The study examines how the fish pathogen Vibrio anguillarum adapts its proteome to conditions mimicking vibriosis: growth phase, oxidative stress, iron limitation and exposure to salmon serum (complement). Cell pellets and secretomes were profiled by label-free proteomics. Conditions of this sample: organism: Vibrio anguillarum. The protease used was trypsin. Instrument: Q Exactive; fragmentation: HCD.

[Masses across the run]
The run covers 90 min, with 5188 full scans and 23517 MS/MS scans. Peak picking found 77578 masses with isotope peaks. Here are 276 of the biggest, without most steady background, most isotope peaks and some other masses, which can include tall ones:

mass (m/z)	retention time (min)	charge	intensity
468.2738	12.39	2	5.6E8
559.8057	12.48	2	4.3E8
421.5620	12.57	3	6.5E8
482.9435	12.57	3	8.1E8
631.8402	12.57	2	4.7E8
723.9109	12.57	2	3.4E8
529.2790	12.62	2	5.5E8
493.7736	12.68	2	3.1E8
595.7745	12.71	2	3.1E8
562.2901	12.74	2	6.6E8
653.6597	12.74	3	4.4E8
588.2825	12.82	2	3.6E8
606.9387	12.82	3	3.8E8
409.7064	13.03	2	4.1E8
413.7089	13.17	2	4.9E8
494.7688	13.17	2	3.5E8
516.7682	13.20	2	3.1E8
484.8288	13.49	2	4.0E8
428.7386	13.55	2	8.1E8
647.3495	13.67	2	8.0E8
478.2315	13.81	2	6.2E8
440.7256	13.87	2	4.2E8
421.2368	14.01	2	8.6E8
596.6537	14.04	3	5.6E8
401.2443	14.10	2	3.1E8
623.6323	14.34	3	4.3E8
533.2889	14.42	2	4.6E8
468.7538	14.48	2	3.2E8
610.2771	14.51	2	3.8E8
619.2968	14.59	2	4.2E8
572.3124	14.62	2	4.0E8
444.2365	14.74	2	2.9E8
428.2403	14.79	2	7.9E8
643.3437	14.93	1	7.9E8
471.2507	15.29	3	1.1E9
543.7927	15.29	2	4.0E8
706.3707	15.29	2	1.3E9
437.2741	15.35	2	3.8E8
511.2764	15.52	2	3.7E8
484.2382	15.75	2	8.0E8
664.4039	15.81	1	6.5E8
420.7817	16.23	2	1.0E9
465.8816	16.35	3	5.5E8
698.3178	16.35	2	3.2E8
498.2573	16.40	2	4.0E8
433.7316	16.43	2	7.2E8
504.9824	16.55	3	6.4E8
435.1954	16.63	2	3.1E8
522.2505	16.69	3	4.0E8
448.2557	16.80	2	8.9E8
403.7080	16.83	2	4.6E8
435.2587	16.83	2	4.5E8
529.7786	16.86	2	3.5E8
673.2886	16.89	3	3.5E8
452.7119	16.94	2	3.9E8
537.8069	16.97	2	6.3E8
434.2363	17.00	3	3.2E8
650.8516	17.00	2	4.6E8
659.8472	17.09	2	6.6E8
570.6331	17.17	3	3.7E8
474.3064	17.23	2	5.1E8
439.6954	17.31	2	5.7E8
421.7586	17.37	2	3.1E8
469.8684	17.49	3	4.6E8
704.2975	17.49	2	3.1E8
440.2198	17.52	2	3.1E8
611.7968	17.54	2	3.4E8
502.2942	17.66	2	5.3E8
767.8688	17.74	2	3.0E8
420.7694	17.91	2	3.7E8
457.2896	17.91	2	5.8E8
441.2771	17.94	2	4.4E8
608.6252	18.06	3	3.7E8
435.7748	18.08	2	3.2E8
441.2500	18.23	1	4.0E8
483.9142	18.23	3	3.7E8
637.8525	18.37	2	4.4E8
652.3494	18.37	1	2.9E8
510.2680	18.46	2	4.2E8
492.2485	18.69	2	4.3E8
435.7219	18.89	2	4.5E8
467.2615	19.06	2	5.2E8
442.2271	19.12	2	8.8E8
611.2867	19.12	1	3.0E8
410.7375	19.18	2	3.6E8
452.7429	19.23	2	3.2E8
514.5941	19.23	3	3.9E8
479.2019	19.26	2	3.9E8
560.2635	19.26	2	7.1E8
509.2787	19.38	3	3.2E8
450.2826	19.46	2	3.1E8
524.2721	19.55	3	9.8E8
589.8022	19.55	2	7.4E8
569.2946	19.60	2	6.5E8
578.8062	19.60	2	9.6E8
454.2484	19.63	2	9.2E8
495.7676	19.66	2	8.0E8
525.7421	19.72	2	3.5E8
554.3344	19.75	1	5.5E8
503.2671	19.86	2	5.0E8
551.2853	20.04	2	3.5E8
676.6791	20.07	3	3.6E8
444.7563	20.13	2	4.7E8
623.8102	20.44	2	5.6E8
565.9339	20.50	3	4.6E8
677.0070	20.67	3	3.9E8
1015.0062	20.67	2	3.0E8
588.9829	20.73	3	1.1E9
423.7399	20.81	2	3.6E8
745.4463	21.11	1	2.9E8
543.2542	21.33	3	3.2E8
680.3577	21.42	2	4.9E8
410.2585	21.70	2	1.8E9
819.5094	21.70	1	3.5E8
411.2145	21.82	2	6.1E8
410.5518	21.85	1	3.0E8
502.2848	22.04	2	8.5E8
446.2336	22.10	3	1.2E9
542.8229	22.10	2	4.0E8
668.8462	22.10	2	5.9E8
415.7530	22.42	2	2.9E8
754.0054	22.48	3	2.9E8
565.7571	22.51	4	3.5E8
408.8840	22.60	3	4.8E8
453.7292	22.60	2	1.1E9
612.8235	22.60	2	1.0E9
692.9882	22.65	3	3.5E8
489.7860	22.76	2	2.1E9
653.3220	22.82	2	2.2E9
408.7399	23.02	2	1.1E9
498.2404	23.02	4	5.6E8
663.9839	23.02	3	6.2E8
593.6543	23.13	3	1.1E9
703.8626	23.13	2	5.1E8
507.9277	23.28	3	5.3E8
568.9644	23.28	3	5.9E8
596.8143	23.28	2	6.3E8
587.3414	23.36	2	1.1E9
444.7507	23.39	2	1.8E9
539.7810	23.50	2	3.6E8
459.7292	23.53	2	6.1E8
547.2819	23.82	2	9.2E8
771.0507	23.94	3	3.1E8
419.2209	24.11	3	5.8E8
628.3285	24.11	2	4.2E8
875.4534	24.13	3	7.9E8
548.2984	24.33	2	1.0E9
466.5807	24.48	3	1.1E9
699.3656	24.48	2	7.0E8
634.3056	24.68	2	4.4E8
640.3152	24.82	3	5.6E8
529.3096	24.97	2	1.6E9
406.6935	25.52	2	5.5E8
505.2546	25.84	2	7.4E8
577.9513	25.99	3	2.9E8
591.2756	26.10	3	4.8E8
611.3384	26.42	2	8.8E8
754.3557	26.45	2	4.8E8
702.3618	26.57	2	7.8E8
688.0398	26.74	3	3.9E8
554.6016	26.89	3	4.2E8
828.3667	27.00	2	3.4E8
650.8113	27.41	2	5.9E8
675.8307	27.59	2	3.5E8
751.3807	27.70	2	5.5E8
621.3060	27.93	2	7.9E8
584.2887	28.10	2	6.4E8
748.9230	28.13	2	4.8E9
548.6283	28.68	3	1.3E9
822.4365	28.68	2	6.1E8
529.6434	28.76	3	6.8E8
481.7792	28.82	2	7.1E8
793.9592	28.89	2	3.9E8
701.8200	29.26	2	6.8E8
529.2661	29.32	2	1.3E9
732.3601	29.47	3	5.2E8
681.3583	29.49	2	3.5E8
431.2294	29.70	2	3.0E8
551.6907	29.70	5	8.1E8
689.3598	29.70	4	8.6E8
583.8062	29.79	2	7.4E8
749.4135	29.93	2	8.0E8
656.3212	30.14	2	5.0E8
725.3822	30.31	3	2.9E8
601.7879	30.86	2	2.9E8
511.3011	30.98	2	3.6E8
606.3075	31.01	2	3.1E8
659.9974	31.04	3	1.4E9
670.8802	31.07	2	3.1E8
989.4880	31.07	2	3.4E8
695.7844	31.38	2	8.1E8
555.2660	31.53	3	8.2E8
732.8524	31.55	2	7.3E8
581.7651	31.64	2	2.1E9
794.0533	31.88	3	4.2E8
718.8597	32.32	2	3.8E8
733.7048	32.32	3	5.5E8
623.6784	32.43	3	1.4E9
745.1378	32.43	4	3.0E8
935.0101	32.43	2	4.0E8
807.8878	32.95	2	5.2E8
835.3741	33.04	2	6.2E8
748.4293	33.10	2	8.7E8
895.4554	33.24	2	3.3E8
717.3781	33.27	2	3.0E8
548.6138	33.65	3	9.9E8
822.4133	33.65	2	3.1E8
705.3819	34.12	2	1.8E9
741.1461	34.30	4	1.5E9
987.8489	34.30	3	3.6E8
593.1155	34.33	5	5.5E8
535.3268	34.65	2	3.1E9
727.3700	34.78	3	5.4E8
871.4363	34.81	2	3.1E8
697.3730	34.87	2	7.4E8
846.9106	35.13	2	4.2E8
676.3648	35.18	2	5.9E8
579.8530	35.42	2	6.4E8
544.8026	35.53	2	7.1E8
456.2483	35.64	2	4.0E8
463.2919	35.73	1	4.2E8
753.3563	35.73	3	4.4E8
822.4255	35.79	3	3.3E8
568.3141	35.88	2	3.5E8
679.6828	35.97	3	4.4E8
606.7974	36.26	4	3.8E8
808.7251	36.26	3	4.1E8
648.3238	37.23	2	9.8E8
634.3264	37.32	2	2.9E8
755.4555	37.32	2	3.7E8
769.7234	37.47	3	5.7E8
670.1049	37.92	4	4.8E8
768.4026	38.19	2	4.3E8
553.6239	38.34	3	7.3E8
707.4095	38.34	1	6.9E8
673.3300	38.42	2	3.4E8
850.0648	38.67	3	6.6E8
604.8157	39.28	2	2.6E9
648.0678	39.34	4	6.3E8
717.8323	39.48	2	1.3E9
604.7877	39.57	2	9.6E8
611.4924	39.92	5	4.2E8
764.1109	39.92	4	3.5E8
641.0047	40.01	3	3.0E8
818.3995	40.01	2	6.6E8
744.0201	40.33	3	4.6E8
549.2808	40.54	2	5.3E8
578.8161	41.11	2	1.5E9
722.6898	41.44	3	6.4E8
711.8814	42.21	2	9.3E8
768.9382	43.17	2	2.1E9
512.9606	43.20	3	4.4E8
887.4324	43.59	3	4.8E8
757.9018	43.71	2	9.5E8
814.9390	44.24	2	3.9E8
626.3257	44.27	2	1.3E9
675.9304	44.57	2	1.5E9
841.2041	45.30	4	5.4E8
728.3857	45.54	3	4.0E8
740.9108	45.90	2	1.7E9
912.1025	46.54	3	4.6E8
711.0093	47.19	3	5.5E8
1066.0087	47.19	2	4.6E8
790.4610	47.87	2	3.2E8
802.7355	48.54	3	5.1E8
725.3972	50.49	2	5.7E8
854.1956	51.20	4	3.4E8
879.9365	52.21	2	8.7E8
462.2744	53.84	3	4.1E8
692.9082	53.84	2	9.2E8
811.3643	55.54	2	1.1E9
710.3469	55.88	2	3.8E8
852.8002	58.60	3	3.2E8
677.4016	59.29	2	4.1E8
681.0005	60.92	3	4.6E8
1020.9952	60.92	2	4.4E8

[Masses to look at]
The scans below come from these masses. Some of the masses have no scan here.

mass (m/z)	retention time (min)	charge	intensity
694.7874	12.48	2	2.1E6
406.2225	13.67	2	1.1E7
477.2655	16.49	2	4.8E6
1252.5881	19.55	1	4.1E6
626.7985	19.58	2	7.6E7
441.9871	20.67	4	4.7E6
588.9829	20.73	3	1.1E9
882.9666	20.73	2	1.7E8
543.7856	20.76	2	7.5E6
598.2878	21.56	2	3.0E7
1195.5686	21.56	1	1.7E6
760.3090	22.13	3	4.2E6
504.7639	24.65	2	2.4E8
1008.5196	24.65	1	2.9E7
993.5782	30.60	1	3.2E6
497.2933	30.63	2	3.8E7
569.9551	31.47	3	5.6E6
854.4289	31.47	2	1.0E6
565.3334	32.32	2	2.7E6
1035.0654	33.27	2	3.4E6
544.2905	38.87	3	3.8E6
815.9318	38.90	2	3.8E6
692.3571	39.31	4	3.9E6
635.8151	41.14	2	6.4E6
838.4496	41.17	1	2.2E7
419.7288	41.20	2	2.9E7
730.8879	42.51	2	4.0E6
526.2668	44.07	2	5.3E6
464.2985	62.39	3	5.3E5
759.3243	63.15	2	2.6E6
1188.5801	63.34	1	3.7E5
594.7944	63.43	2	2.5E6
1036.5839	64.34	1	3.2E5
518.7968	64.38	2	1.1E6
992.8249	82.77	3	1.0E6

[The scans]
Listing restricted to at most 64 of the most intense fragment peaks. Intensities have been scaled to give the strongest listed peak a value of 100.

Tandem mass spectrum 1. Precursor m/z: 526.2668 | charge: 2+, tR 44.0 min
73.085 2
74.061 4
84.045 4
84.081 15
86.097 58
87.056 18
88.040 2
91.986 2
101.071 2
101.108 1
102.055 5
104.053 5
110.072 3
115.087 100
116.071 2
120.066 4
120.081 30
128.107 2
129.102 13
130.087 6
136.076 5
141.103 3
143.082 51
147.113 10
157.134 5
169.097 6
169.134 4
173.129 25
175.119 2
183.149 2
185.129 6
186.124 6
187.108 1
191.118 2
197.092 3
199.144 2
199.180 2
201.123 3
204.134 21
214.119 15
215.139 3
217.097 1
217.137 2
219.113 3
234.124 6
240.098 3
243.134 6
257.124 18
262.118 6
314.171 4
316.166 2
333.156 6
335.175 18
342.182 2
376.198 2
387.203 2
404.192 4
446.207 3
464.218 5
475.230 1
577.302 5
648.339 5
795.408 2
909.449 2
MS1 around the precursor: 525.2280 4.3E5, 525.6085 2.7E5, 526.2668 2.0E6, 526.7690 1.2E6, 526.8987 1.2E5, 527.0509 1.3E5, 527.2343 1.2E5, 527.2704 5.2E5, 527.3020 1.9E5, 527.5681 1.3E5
Peak identities: 147.113 y1; 204.134 y2; 335.175 y3; 464.218 y4; 577.302 y5; 648.339 y6; 795.408 y7; 909.449 y8; 143.082 b1; 257.124 b2; 404.192 b3; 475.230 b4; 129.102 y1-H2O; 130.087 y1-NH3; 186.124 y2-H2O; 187.108 y2-NH3; 446.207 y4-H2O; 240.098 b2-NH3; 115.087 a1; 376.198 a3; 157.134 internal-AL-CO; 185.129 internal-AL; 191.118 internal-FA-CO; 215.139 internal-LE-CO; 219.113 internal-FA; 234.124 internal-NF-CO; 243.134 internal-LE; 262.118 internal-NF; 314.171 internal-ALE; 333.156 internal-NFA; 84.045 immonium E-H2O; 84.081 immonium K-NH3; 86.097 immonium L/I; 87.056 immonium N; 101.108 immonium K; 102.055 immonium E; 104.053 immonium M; 120.081 immonium F
Putative IDs:
  (carb)-VNFALEMGK (confidence 0.90)

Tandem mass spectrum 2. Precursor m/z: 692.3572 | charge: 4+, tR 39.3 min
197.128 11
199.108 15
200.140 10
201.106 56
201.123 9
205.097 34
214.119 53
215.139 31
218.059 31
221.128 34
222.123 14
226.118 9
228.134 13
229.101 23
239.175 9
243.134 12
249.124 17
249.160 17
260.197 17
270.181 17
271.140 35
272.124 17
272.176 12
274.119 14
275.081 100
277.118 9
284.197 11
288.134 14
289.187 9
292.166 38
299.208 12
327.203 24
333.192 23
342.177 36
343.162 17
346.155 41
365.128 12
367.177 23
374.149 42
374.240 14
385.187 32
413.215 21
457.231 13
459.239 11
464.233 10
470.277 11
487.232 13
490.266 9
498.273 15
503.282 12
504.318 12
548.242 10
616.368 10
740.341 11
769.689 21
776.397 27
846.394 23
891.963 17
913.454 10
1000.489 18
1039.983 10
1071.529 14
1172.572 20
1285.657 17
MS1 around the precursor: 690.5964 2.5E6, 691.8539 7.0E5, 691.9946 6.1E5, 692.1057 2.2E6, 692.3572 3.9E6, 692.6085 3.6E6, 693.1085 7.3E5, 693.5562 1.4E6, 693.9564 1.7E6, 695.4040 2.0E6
Peak identities: 260.197 y2; 374.240 y3; 503.282 y4; 616.368 y5; 776.397 y6; 913.454 y7; 457.231 y7++; 1000.489 y8; 1071.529 y9; 1172.572 y10; 1285.657 y11; 891.963 y15++; 205.097 b2; 365.128 b3
Putative IDs:
  GFC(cam)GGVIYKPTWILTASHC(cam)LENIK as its M+2 isotope (confidence 0.99)

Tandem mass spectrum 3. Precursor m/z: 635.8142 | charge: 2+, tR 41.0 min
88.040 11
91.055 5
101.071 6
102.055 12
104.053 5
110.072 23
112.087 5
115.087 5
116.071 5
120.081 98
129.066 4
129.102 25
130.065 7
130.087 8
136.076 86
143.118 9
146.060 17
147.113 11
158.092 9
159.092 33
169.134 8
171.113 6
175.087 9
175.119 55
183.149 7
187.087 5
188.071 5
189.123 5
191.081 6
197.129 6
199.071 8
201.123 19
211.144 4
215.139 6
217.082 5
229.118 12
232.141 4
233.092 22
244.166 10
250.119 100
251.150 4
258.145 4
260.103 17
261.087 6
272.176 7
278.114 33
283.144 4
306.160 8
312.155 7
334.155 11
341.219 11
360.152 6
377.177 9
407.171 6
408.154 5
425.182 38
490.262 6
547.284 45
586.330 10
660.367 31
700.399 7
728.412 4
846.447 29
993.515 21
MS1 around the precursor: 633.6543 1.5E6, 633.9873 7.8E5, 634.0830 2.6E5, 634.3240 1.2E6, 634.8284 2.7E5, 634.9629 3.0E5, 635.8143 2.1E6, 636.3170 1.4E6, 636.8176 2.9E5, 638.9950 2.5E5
Peak identities: 175.119 y1; 377.177 y3; 490.262 y4; 547.284 y5; 660.367 y6; 846.447 y7; 993.515 y8; 278.114 b2; 425.182 b3; 158.092 y1-NH3; 360.152 y3-NH3; 260.103 b2-H2O; 261.087 b2-NH3; 407.171 b3-H2O; 408.154 b3-NH3; 250.119 a2; 143.118 internal-IG-CO; 171.113 internal-IG; 201.123 internal-LS; 258.145 internal-GLS; 306.160 internal-FW-CO; 334.155 internal-FW; 88.040 immonium D; 112.087 immonium R-NH3; 120.081 immonium F; 136.076 immonium Y; 159.092 immonium W
Putative IDs:
  NYFWIGLSDR (confidence 0.99)

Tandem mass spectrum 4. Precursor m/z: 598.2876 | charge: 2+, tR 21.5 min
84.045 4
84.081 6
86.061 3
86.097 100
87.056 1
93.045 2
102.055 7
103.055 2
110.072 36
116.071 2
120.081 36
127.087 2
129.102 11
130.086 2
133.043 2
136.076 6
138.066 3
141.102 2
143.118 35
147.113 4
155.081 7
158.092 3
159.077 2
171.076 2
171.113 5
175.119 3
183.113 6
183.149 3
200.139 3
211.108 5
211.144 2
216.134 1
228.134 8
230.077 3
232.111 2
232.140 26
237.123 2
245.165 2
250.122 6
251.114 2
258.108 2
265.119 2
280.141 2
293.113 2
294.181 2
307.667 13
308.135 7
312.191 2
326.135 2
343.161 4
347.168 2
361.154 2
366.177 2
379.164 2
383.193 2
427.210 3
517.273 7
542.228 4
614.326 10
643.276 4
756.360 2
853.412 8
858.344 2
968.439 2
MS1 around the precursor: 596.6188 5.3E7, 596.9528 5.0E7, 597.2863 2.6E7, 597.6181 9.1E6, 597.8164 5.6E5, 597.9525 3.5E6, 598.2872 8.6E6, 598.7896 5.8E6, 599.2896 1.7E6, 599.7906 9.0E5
Peak identities: 147.113 y1; 250.122 y2; 379.164 y3; 542.228 y4; 643.276 y5; 756.360 y6; 853.412 y7; 427.210 y7++; 968.439 y8; 228.134 b2; 343.161 b3; 129.102 y1-H2O; 130.086 y1-NH3; 232.111 y2-H2O; 361.154 y3-H2O; 211.108 b2-NH3; 326.135 b3-NH3; 200.139 a2; 294.181 internal-PLT-H2O; 312.191 internal-PLT; 84.045 immonium E-H2O; 84.081 immonium K-NH3; 86.097 immonium L/I; 87.056 immonium N; 102.055 immonium E; 136.076 immonium Y
Putative IDs:
  INDPLTYECK (confidence 0.99)

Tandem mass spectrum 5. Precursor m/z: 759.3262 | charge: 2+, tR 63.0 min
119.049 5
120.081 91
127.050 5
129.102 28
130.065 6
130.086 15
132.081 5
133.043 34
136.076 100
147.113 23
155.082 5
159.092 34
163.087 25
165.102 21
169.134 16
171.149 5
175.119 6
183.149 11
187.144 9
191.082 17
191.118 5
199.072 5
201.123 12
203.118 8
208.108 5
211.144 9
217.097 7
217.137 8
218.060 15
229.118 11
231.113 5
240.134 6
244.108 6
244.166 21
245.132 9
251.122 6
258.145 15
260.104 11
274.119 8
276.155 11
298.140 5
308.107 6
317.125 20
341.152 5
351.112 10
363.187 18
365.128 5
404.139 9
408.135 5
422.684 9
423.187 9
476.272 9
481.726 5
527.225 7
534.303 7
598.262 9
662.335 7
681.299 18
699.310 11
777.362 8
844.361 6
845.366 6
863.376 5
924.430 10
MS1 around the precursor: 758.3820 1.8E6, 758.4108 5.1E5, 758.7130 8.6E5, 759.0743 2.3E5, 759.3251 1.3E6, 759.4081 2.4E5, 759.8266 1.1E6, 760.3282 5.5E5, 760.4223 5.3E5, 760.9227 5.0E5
Peak identities: 147.113 y1; 276.155 y2; 363.187 y3; 476.272 y4; 662.335 y6; 777.362 y7; 924.430 y8; 191.082 b1; 351.112 b2; 408.135 b3; 129.102 y1-H2O; 130.086 y1-NH3; 258.145 y2-H2O; 163.087 a1; 404.139 internal-C(cam)GW; 120.081 immonium F; 133.043 immonium C(cam); 159.092 immonium W
Putative IDs:
  (carb)-FC(cam)GWFDADLSEK (confidence 0.90)

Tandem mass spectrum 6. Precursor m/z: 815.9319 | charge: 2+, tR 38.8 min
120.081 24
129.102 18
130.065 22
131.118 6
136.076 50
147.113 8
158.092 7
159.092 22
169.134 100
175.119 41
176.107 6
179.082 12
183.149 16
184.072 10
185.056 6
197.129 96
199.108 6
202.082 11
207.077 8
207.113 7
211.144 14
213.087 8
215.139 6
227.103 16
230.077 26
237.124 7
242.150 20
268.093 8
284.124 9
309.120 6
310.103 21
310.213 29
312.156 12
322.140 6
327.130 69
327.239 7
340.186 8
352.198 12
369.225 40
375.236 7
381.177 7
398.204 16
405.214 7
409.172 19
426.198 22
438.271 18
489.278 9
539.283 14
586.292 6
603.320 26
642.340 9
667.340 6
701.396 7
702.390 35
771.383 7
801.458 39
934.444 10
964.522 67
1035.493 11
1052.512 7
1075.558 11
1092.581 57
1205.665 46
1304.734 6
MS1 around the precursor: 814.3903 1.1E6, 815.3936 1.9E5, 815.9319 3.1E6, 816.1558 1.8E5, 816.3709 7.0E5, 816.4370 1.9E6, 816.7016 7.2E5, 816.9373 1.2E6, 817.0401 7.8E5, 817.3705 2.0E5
Peak identities: 175.119 y1; 375.236 y3; 489.278 y4; 603.320 y5; 702.390 y6; 801.458 y7; 964.522 y8; 1092.581 y9; 1205.665 y10; 1304.734 y11; 701.396 y12++; 230.077 b2; 327.130 b3; 426.198 b4; 539.283 b5; 667.340 b6; 158.092 y1-NH3; 586.292 y5-NH3; 1075.558 y9-NH3; 309.120 b3-H2O; 310.103 b3-NH3; 409.172 b4-NH3; 202.082 a2; 398.204 a4; 169.134 internal-PV-CO; 197.129 internal-PV; 213.087 internal-DP; 242.150 internal-LQ; 310.213 internal-PVL; 312.156 internal-DPV; 405.214 internal-LQY; 438.271 internal-PVLQ; 136.076 immonium Y
Putative IDs:
  NDPVLQYVVNNSLR (confidence 0.99)
Further peaks fit a co-eluting peptide: FTGDEIQYGQSWTYEC(cam)LPPR, charge 3, m/z 816.37; its peaks: 369.225 y3; 642.340 y5; 771.383 y6; 934.444 y7; 1035.493 y8

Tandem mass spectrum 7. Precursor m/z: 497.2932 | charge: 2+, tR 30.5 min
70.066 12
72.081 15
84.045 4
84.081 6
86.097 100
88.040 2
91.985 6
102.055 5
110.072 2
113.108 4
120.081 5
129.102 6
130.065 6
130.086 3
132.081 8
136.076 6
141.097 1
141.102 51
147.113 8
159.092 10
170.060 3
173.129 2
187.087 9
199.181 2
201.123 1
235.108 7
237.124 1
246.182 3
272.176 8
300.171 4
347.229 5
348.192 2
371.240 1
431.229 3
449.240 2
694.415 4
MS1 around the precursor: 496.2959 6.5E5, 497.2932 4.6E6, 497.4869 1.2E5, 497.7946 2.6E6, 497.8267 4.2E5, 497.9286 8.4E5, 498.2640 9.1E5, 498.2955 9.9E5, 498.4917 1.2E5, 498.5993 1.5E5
Peak identities: 147.113 y1; 246.182 y2; 347.229 y3; 694.415 y6; 300.171 b2; 129.102 y1-H2O; 130.086 y1-NH3; 272.176 a2; 173.129 internal-TV-CO; 201.123 internal-TV; 235.108 internal-AY; 348.192 internal-AYL; 449.240 internal-AYLT; 72.081 immonium V; 84.081 immonium K-NH3; 86.097 immonium L/I; 136.076 immonium Y; 159.092 immonium W
Putative IDs:
  LWAYLTVK (confidence 0.90)

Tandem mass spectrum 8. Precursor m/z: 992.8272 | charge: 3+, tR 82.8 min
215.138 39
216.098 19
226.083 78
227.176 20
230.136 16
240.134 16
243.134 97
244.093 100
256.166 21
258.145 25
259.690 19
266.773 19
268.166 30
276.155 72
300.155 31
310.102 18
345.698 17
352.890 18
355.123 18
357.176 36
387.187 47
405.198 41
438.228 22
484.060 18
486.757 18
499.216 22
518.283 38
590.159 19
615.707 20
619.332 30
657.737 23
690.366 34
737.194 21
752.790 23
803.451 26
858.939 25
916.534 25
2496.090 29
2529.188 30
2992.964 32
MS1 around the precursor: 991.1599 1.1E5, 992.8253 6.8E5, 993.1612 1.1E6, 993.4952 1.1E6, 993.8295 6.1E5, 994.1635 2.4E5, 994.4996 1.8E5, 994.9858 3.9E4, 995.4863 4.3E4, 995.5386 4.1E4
Peak identities: 276.155 y2; 405.198 y3; 518.283 y4; 619.332 y5; 690.366 y6; 803.451 y7; 916.534 y8; 258.145 y2-H2O; 387.187 y3-H2O; 499.216 b6-H2O; 256.166 internal-IAA; 300.155 internal-LDA; 357.176 internal-DQI
Putative IDs:
  GVSN(deam)GTNFDQIAALENELDALIATIEEK (confidence 0.80)
  GVSNGTNFDQIAALEN(deam)ELDALIATIEEK (confidence 0.05)
  something unlisted (confidence 0.15)

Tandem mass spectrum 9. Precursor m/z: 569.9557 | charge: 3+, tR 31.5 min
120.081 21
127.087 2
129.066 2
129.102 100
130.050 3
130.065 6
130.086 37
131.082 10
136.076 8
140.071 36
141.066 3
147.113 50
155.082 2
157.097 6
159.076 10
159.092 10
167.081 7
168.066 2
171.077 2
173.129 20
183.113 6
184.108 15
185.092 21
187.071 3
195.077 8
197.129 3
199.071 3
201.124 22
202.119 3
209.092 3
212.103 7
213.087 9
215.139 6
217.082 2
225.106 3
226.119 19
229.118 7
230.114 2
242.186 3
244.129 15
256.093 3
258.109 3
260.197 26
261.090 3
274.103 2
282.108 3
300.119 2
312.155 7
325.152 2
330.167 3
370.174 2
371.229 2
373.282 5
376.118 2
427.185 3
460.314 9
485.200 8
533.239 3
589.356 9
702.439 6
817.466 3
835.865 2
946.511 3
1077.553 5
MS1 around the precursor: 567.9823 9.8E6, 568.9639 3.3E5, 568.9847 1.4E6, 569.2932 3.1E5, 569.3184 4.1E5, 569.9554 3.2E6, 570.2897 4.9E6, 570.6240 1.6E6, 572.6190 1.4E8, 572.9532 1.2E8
Peak identities: 147.113 y1; 260.197 y2; 373.282 y3; 460.314 y4; 589.356 y5; 702.439 y6; 817.466 y7; 946.511 y8; 1077.553 y9; 230.114 b2; 129.102 y1-H2O; 130.086 y1-NH3; 242.186 y2-H2O; 212.103 b2-H2O; 213.087 b2-NH3; 300.119 b3-NH3; 370.174 b4-H2O; 485.200 b5-H2O; 202.119 a2; 256.093 internal-SAD-H2O; 274.103 internal-SAD; 312.155 internal-LQ(deam)S-H2O; 330.167 internal-LQ(deam)S; 376.118 internal-MED
Putative IDs:
  QTSADKMEDLQ(deam)SLLK (confidence 0.99)

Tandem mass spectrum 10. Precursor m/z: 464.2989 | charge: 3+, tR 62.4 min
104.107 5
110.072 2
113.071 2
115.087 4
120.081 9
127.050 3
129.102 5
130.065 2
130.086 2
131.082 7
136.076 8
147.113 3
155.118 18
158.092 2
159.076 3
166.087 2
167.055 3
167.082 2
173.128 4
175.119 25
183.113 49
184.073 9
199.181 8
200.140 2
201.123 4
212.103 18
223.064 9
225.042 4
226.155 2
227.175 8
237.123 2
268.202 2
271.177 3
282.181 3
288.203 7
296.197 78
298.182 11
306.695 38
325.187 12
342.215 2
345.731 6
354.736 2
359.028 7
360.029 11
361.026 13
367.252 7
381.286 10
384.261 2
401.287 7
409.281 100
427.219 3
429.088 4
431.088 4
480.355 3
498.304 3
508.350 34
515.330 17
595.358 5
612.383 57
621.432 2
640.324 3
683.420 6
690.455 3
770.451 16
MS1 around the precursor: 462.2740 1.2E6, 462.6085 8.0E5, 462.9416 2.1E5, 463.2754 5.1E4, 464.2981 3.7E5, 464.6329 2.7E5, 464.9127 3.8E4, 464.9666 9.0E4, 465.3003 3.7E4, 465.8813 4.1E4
Peak identities: no ion series assigned
Putative IDs: unidentified

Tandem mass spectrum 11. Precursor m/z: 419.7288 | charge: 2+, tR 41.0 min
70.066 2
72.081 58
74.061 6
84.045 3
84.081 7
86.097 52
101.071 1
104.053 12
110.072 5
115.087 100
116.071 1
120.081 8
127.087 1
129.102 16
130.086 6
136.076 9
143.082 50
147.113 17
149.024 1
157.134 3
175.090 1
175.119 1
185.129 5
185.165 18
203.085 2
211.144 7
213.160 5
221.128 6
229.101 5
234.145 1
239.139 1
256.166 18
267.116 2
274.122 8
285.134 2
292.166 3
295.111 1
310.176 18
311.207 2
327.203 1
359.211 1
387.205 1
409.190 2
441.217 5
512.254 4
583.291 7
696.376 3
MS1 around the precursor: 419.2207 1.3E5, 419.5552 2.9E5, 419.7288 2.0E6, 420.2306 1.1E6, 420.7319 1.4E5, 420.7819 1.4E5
Peak identities: 147.113 y1; 310.176 y2; 441.217 y3; 512.254 y4; 583.291 y5; 696.376 y6; 143.082 b1; 256.166 b2; 327.203 b3; 129.102 y1-H2O; 130.086 y1-NH3; 292.166 y2-H2O; 115.087 a1; 157.134 internal-LA-CO; 175.090 internal-AM-CO; 185.129 internal-LA; 203.085 internal-AM; 267.116 internal-MY-CO; 274.122 internal-AAM; 295.111 internal-MY; 387.205 internal-LAAM; 72.081 immonium V; 84.081 immonium K-NH3; 86.097 immonium L/I; 104.053 immonium M; 136.076 immonium Y
Putative IDs:
  (carb)-VLAAMYK (confidence 0.90)

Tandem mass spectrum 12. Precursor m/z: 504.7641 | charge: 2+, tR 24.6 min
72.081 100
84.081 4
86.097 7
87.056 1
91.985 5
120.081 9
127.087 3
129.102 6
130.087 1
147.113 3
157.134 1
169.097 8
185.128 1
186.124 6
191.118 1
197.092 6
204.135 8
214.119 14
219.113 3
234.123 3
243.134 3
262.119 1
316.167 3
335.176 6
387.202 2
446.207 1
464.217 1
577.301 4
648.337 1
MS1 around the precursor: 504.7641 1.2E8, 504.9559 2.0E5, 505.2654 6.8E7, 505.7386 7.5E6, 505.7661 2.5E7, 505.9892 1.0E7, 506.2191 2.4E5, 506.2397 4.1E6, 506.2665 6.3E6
Relative to scan 1, the neutral mass is about 43.01 Da lighter. Shared peaks include that scan's y1, y2, y3, y4, y5 and y6. Shifted by that mass: scan 1's b2 to 214.119.
Peak identities: 147.113 y1; 204.135 y2; 335.176 y3; 464.217 y4; 577.301 y5; 648.337 y6; 214.119 b2; 129.102 y1-H2O; 130.087 y1-NH3; 446.207 y4-H2O; 197.092 b2-NH3; 186.124 a2; 157.134 internal-AL-CO; 185.128 internal-AL; 191.118 internal-FA-CO; 219.113 internal-FA; 234.123 internal-NF-CO; 243.134 internal-LE; 262.119 internal-NF; 72.081 immonium V; 84.081 immonium K-NH3; 86.097 immonium L/I; 87.056 immonium N; 120.081 immonium F
Putative IDs:
  VNFALEMGK (confidence 0.99)

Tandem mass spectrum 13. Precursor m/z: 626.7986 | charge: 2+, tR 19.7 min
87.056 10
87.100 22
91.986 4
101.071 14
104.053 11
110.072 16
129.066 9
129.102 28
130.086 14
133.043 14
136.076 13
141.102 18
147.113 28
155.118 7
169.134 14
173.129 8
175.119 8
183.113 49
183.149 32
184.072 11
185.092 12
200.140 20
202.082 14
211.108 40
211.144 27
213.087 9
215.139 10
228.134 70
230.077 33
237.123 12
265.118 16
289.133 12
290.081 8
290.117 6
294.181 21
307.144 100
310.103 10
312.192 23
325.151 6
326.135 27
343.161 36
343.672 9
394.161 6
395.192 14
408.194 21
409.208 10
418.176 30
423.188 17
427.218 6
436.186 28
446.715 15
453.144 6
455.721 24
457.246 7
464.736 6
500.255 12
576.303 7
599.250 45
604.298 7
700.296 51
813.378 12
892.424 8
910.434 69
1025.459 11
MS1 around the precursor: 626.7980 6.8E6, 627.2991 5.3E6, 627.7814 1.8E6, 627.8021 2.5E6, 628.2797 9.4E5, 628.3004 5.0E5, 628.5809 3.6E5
Against scan 4, this peptide measures about 57.02 Da heavier. Shared peaks include that scan's b2, b3 and y1. Moved by the same mass: scan 4's y2 to 307.144, y3 to 436.186, y4 to 599.250, y5 to 700.296, y6 to 813.378.
Peak identities: 147.113 y1; 307.144 y2; 436.186 y3; 599.250 y4; 700.296 y5; 813.378 y6; 910.434 y7; 455.721 y7++; 1025.459 y8; 228.134 b2; 343.161 b3; 129.102 y1-H2O; 130.086 y1-NH3; 289.133 y2-H2O; 290.117 y2-NH3; 418.176 y3-H2O; 892.424 y7-H2O; 446.715 y7-H2O++; 211.108 b2-NH3; 325.151 b3-H2O; 326.135 b3-NH3; 423.188 b4-NH3; 200.140 a2; 183.149 internal-PL-CO; 185.092 internal-DP-CO; 202.082 internal-ND-CO; 211.144 internal-PL; 213.087 internal-DP; 215.139 internal-LT; 230.077 internal-ND; 237.123 internal-TY-CO; 265.118 internal-TY; 290.081 internal-EC(cam); 294.181 internal-PLT-H2O; 312.192 internal-PLT; 394.161 internal-TYE; 427.218 internal-DPLT; 453.144 internal-YEC(cam); 604.298 internal-PLTYE; 87.056 immonium N; 133.043 immonium C(cam); 136.076 immonium Y
Putative IDs:
  INDPLTYEC(cam)K (confidence 0.99)

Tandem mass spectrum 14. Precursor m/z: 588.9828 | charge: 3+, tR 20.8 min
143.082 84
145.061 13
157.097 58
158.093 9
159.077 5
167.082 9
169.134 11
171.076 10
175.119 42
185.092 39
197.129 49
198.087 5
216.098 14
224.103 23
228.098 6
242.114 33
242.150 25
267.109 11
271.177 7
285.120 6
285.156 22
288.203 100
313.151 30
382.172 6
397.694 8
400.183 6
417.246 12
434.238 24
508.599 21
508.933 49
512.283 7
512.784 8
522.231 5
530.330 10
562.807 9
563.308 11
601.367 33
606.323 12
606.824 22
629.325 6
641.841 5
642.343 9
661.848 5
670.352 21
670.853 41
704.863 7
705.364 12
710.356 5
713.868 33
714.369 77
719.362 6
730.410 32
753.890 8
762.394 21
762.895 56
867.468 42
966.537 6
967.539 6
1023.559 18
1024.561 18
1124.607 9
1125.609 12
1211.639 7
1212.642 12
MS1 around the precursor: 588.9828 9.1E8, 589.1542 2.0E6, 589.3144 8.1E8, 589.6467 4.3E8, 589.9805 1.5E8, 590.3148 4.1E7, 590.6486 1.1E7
Peak identities: 175.119 y1; 288.203 y2; 417.246 y3; 530.330 y4; 601.367 y5; 730.410 y6; 867.468 y7; 434.238 y7++; 966.537 y8; 1023.559 y9; 512.283 y9++; 1124.607 y10; 562.807 y10++; 1211.639 y11; 606.323 y11++; 641.841 y12++; 670.352 y13++; 713.868 y14++; 762.394 y15++; 508.599 y15+++; 143.082 b2; 242.150 b3; 158.093 y1-NH3; 271.177 y2-NH3; 704.863 y14-H2O++; 145.061 internal-SG; 157.097 internal-GV; 159.077 internal-AS; 167.082 internal-PS-H2O; 169.134 internal-VP-CO; 185.092 internal-PS; 197.129 internal-VP; 198.087 internal-SGA-H2O; 216.098 internal-SGA; 224.103 internal-PSG-H2O; 242.114 internal-PSG; 267.109 internal-HE; 313.151 internal-PSGA; 400.183 internal-PSGAS; 512.784 y9++ 13C; 563.308 y10++ 13C; 967.539 y8 13C; 1024.561 y9 13C; 1125.609 y10 13C
Putative IDs:
  AAVPSGASTGVHEALELR (confidence 0.99)

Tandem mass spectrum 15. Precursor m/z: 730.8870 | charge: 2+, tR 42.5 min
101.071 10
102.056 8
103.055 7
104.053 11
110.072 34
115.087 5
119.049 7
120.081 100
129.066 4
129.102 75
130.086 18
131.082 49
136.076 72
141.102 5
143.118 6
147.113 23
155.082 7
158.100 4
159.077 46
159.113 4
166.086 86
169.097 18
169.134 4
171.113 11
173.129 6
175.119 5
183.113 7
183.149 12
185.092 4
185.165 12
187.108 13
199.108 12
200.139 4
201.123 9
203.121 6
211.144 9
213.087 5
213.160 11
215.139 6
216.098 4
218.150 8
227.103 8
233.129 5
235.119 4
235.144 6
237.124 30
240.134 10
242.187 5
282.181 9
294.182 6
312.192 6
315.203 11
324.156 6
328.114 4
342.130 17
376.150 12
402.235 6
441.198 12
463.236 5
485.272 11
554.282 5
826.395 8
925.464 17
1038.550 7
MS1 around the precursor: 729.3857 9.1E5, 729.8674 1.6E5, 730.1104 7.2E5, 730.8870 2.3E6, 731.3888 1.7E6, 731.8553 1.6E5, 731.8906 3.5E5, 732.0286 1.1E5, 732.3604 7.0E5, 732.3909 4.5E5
Peak identities: 166.086 y1; 237.124 y2; 324.156 y3; 242.187 b2; 485.272 b5; 826.395 b8; 925.464 b9; 463.236 b9++; 1038.550 b10; 282.181 b3-NH3; 342.130 internal-DPE; 441.198 internal-PEDV; 554.282 internal-PEDVI; 102.056 immonium E; 120.081 immonium F
Putative IDs:
  LKGADPEDVIVSAF (confidence 0.99)

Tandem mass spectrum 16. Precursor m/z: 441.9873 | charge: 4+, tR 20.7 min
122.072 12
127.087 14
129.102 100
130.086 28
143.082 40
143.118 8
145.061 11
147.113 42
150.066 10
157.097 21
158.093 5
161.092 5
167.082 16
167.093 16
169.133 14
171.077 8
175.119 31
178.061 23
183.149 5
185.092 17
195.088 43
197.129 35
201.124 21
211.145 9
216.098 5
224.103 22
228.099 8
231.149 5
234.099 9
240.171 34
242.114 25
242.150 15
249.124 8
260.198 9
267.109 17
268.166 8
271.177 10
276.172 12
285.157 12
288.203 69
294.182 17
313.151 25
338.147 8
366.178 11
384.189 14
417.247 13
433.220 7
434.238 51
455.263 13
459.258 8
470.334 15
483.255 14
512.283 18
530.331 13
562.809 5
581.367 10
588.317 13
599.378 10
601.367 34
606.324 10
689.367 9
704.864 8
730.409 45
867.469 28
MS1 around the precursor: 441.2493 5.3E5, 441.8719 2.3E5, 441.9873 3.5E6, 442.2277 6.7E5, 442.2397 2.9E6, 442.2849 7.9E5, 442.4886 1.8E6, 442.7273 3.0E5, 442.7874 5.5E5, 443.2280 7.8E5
The same neutral mass as scan 14, in a different charge state and at about the same time. Recurring here: that scan's y4, y5, y6, y7, y7++, y9++, y10++ and y11++.
Peak identities: 175.119 y1; 288.203 y2; 417.247 y3; 530.331 y4; 601.367 y5; 730.409 y6; 867.469 y7; 434.238 y7++; 512.283 y9++; 562.809 y10++; 606.324 y11++; 143.082 b2; 242.150 b3; 483.255 b6; 158.093 y1-NH3; 271.177 y2-NH3; 704.864 y14-H2O++; 455.263 a6; 216.098 internal-SGA; 224.103 internal-PSG-H2O; 242.114 internal-PSG; 268.166 internal-AVP; 313.151 internal-PSGA; 338.147 internal-HEA; 366.178 internal-VHE
Putative IDs:
  AAVPSGASTGVHEALELR (confidence 0.99)

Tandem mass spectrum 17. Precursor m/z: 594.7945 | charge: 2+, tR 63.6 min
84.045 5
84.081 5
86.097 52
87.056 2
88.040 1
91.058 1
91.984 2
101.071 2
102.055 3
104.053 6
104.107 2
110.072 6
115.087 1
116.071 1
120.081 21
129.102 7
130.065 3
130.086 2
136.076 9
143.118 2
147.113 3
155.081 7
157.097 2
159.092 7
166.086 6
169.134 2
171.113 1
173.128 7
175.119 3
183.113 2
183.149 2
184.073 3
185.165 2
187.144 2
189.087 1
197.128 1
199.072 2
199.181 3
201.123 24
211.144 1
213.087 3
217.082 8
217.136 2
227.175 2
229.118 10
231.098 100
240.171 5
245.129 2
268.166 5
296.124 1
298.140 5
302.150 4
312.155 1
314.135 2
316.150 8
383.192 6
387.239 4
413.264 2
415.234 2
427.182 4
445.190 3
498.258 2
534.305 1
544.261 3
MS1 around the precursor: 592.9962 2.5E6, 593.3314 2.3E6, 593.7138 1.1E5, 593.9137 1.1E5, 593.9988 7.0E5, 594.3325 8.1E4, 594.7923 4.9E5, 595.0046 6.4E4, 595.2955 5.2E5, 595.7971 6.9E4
Peak identities: 231.098 y2; 498.258 y5; 229.118 b2; 316.150 b3; 445.190 b4; 544.261 b5; 213.087 y2-H2O; 383.192 y4-H2O; 298.140 b3-H2O; 427.182 b4-H2O; 88.040 a1; 201.123 a2; 143.118 internal-GI-CO; 155.081 internal-PG; 171.113 internal-GI; 183.149 internal-IP-CO; 189.087 internal-SE-CO; 199.072 internal-SE-H2O; 211.144 internal-IP; 217.082 internal-SE; 217.136 internal-FP-CO; 245.129 internal-FP; 268.166 internal-PGI; 302.150 internal-FPG; 415.234 internal-FPGI; 84.045 immonium E-H2O; 86.097 immonium L/I; 102.055 immonium E; 120.081 immonium F
Putative IDs:
  DISEVFPGIPD (confidence 0.98)

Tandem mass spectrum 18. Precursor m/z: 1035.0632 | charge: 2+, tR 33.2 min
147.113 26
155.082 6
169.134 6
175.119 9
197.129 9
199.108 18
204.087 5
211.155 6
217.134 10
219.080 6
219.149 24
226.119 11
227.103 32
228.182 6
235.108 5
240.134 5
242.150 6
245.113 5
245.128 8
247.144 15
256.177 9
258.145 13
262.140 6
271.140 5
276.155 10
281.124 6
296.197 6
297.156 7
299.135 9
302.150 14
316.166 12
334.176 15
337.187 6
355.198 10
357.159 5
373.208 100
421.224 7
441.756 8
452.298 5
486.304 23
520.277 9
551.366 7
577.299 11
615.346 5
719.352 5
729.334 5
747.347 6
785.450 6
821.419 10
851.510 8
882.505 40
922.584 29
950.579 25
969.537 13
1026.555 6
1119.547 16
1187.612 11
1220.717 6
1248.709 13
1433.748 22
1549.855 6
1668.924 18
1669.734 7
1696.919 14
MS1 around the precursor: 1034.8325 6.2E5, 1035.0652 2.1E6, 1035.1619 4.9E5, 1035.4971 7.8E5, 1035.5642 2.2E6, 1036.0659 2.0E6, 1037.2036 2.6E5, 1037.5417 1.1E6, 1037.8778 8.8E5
Peak identities: 147.113 y1; 276.155 y2; 373.208 y3; 520.277 y4; 577.299 y5; 821.419 y7; 1119.547 y11; 256.177 b2; 452.298 b4; 551.366 b5; 851.510 b8; 950.579 b9; 1248.709 b13; 1549.855 b16; 1696.919 b17; 258.145 y2-H2O; 355.198 y3-H2O; 228.182 a2; 922.584 a9; 1220.717 a13; 1668.924 a17; 1026.555 parent-NH3++; 296.197 internal-VPV; 299.135 internal-PGGS; 302.150 internal-PFG
Putative IDs:
  RVPVVSVNVPGGSPFGFPEK (confidence 0.99)

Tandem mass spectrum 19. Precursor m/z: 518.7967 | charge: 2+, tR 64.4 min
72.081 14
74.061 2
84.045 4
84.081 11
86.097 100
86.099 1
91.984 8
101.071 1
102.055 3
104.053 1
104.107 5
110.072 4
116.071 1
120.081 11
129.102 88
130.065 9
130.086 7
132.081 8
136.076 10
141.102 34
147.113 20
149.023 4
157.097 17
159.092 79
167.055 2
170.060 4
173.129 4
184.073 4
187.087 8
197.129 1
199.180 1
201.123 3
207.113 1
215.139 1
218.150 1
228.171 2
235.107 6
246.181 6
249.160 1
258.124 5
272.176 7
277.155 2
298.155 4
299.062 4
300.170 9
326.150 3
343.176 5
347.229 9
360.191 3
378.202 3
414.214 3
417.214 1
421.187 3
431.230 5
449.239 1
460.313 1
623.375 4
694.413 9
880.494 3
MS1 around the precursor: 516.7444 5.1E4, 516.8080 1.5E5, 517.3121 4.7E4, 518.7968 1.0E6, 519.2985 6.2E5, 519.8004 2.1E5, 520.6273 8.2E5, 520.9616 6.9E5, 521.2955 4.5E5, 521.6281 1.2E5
Compared with scan 7, this peptide measures about 43.01 Da heavier. The peaks in common include scan 7's y1, y2, y3 and y6. Shifted by that mass: scan 7's b2 to 343.176.
Peak identities: 147.113 y1; 246.181 y2; 347.229 y3; 460.313 y4; 623.375 y5; 694.413 y6; 880.494 y7; 157.097 b1; 343.176 b2; 414.214 b3; 130.086 y1-NH3; 228.171 y2-H2O; 129.102 a1; 173.129 internal-TV-CO; 197.129 internal-LT-H2O; 201.123 internal-TV; 207.113 internal-AY-CO; 215.139 internal-LT; 235.107 internal-AY; 249.160 internal-YL-CO; 258.124 internal-WA; 277.155 internal-YL; 360.191 internal-YLT-H2O; 378.202 internal-YLT; 421.187 internal-WAY; 449.239 internal-AYLT; 72.081 immonium V; 74.061 immonium T; 84.081 immonium K-NH3; 86.097 immonium L/I; 136.076 immonium Y; 159.092 immonium W
Putative IDs:
  (carb)-LWAYLTVK (confidence 0.90)

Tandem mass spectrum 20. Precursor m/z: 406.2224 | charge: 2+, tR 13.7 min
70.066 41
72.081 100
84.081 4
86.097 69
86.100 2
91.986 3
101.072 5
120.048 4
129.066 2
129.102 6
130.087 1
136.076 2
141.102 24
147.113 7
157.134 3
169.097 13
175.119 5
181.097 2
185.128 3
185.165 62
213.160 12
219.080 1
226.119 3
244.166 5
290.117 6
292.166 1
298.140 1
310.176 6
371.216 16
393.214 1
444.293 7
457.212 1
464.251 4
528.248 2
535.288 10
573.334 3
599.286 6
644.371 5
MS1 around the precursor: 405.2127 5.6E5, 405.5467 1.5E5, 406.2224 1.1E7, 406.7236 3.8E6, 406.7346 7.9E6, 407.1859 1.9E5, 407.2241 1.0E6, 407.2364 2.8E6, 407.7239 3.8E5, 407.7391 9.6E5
Peak identities: 147.113 y1; 310.176 y2; 457.212 y3; 528.248 y4; 599.286 y5; 213.160 b2; 129.102 y1-H2O; 130.087 y1-NH3; 292.166 y2-H2O; 393.214 y3-CH4SO; 464.251 y4-CH4SO; 535.288 y5-CH4SO; 185.165 a2; 157.134 internal-LA-CO; 185.128 internal-LA; 219.080 internal-AM(ox); 290.117 internal-AAM(ox); 72.081 immonium V; 84.081 immonium K-NH3; 86.097 immonium L/I; 136.076 immonium Y
Putative IDs:
  VLAAM(ox)YK (confidence 0.99)

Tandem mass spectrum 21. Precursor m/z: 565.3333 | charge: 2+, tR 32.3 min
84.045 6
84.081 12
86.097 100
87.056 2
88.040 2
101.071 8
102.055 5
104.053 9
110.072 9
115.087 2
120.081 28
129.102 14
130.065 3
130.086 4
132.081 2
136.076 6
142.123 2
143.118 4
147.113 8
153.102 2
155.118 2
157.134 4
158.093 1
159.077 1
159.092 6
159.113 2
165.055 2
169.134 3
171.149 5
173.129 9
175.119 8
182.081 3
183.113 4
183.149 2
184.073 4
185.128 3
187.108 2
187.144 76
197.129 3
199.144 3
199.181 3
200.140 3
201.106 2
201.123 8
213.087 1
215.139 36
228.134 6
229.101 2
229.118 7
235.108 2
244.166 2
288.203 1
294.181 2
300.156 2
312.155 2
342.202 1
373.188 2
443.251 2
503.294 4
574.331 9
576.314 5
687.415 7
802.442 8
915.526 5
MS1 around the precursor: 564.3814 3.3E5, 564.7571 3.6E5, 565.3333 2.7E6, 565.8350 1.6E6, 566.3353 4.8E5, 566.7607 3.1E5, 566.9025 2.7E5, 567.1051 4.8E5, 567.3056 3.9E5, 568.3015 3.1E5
Peak identities: 175.119 y1; 288.203 y2; 503.294 y4; 574.331 y5; 687.415 y6; 802.442 y7; 915.526 y8; 215.139 b2; 443.251 b4; 158.093 y1-NH3; 197.129 b2-H2O; 187.144 a2; 157.134 internal-IA-CO; 185.128 internal-IA; 200.140 internal-NI-CO; 201.123 internal-ID-CO; 228.134 internal-NI; 229.118 internal-ID; 300.156 internal-DIA; 342.202 internal-LID; 86.097 immonium L/I; 87.056 immonium N; 88.040 immonium D
Putative IDs:
  TLIDIATNIR (confidence 0.99)

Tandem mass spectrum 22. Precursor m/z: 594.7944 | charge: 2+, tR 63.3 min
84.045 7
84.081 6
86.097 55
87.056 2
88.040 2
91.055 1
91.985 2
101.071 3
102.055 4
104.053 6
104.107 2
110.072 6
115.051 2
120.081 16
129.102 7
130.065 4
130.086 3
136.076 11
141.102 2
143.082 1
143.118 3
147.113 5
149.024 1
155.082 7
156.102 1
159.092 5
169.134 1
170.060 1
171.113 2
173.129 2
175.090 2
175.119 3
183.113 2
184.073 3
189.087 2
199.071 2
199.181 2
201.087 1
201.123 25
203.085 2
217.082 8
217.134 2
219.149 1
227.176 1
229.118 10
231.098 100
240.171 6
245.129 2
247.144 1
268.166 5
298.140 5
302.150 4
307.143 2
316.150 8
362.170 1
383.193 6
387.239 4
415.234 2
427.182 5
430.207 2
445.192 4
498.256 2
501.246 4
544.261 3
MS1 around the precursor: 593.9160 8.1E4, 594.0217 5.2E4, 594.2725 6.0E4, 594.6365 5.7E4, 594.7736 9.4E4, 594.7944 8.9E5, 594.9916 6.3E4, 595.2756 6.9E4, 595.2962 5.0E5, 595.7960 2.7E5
The same precursor as scan 17 and at about the same time. Recurring here: that scan's b2, b3, b4, b5, y2 and y5.
Peak identities: 231.098 y2; 498.256 y5; 229.118 b2; 316.150 b3; 445.192 b4; 544.261 b5; 383.193 y4-H2O; 298.140 b3-H2O; 427.182 b4-H2O; 88.040 a1; 201.123 a2; 143.118 internal-GI-CO; 155.082 internal-PG; 171.113 internal-GI; 189.087 internal-SE-CO; 199.071 internal-SE-H2O; 217.082 internal-SE; 217.134 internal-FP-CO; 219.149 internal-VF-CO; 245.129 internal-FP; 247.144 internal-VF; 268.166 internal-PGI; 302.150 internal-FPG; 415.234 internal-FPGI; 84.045 immonium E-H2O; 86.097 immonium L/I; 102.055 immonium E; 120.081 immonium F
Putative IDs:
  DISEVFPGIPD (confidence 0.98)

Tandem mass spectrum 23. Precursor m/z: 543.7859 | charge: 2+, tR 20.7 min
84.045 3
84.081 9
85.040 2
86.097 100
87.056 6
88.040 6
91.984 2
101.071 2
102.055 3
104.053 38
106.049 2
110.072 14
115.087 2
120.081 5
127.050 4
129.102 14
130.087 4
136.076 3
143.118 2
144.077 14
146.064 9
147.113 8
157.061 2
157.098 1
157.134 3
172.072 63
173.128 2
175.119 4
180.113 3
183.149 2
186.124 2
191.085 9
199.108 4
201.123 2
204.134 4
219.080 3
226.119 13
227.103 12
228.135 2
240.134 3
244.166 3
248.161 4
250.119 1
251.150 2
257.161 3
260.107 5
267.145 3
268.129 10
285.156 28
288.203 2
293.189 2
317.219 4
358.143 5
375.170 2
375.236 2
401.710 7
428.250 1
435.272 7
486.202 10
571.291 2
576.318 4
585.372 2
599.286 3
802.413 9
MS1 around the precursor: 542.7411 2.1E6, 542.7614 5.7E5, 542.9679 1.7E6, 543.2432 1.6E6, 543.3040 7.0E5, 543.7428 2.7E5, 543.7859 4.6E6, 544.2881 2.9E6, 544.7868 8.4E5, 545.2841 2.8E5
Peak identities: 147.113 y1; 204.134 y2; 317.219 y3; 576.318 y5; 802.413 y7; 401.710 y7++; 172.072 b2; 285.156 b3; 129.102 y1-H2O; 130.087 y1-NH3; 186.124 y2-H2O; 428.250 y4-NH3; 267.145 b3-H2O; 268.129 b3-NH3; 87.056 a1; 144.077 a2; 257.161 a3; 199.108 internal-PE-CO; 227.103 internal-PE; 260.107 internal-MQ; 358.143 internal-PEM; 486.202 internal-PEMQ; 599.286 internal-PEMQI; 84.045 immonium E-H2O; 84.081 immonium K-NH3; 86.097 immonium L/I; 101.071 immonium Q; 102.055 immonium E; 104.053 immonium M
Putative IDs:
  NGIPEMQIGK (confidence 0.60)
  NGLPEMQIGK (confidence 0.40)

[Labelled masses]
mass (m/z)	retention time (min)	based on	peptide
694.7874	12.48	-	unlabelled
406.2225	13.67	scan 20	VLAAM(ox)YK
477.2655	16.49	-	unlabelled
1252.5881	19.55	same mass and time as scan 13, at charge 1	INDPLTYEC(cam)K
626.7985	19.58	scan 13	INDPLTYEC(cam)K
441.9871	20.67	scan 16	AAVPSGASTGVHEALELR
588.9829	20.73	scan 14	AAVPSGASTGVHEALELR
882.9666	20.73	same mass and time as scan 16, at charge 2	AAVPSGASTGVHEALELR
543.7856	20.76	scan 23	NGIPEMQIGK (I or L uncertain)
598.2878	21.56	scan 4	INDPLTYECK
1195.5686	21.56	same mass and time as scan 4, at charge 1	INDPLTYECK
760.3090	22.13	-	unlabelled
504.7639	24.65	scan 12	VNFALEMGK
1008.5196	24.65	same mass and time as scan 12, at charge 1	VNFALEMGK
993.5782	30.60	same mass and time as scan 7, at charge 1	LWAYLTVK
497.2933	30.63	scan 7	LWAYLTVK
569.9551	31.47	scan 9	QTSADKMEDLQ(deam)SLLK
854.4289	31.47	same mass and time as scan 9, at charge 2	QTSADKMEDLQ(deam)SLLK
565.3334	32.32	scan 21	TLIDIATNIR
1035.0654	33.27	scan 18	RVPVVSVNVPGGSPFGFPEK
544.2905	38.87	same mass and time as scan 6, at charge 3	NDPVLQYVVNNSLR
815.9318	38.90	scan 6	NDPVLQYVVNNSLR
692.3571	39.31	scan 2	GFC(cam)GGVIYKPTWILTASHC(cam)LENIK as its M+2 isotope
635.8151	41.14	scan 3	NYFWIGLSDR
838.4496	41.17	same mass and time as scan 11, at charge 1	(carb)-VLAAMYK
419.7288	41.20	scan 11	(carb)-VLAAMYK
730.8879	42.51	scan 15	LKGADPEDVIVSAF
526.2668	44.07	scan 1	(carb)-VNFALEMGK
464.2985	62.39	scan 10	unlabelled
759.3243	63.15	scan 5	(carb)-FC(cam)GWFDADLSEK
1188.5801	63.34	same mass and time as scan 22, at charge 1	DISEVFPGIPD
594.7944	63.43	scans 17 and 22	DISEVFPGIPD
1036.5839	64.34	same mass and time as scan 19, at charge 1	(carb)-LWAYLTVK
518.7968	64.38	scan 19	(carb)-LWAYLTVK
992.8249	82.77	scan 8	GVSN(deam)GTNFDQIAALENELDALIATIEEK (uncertain)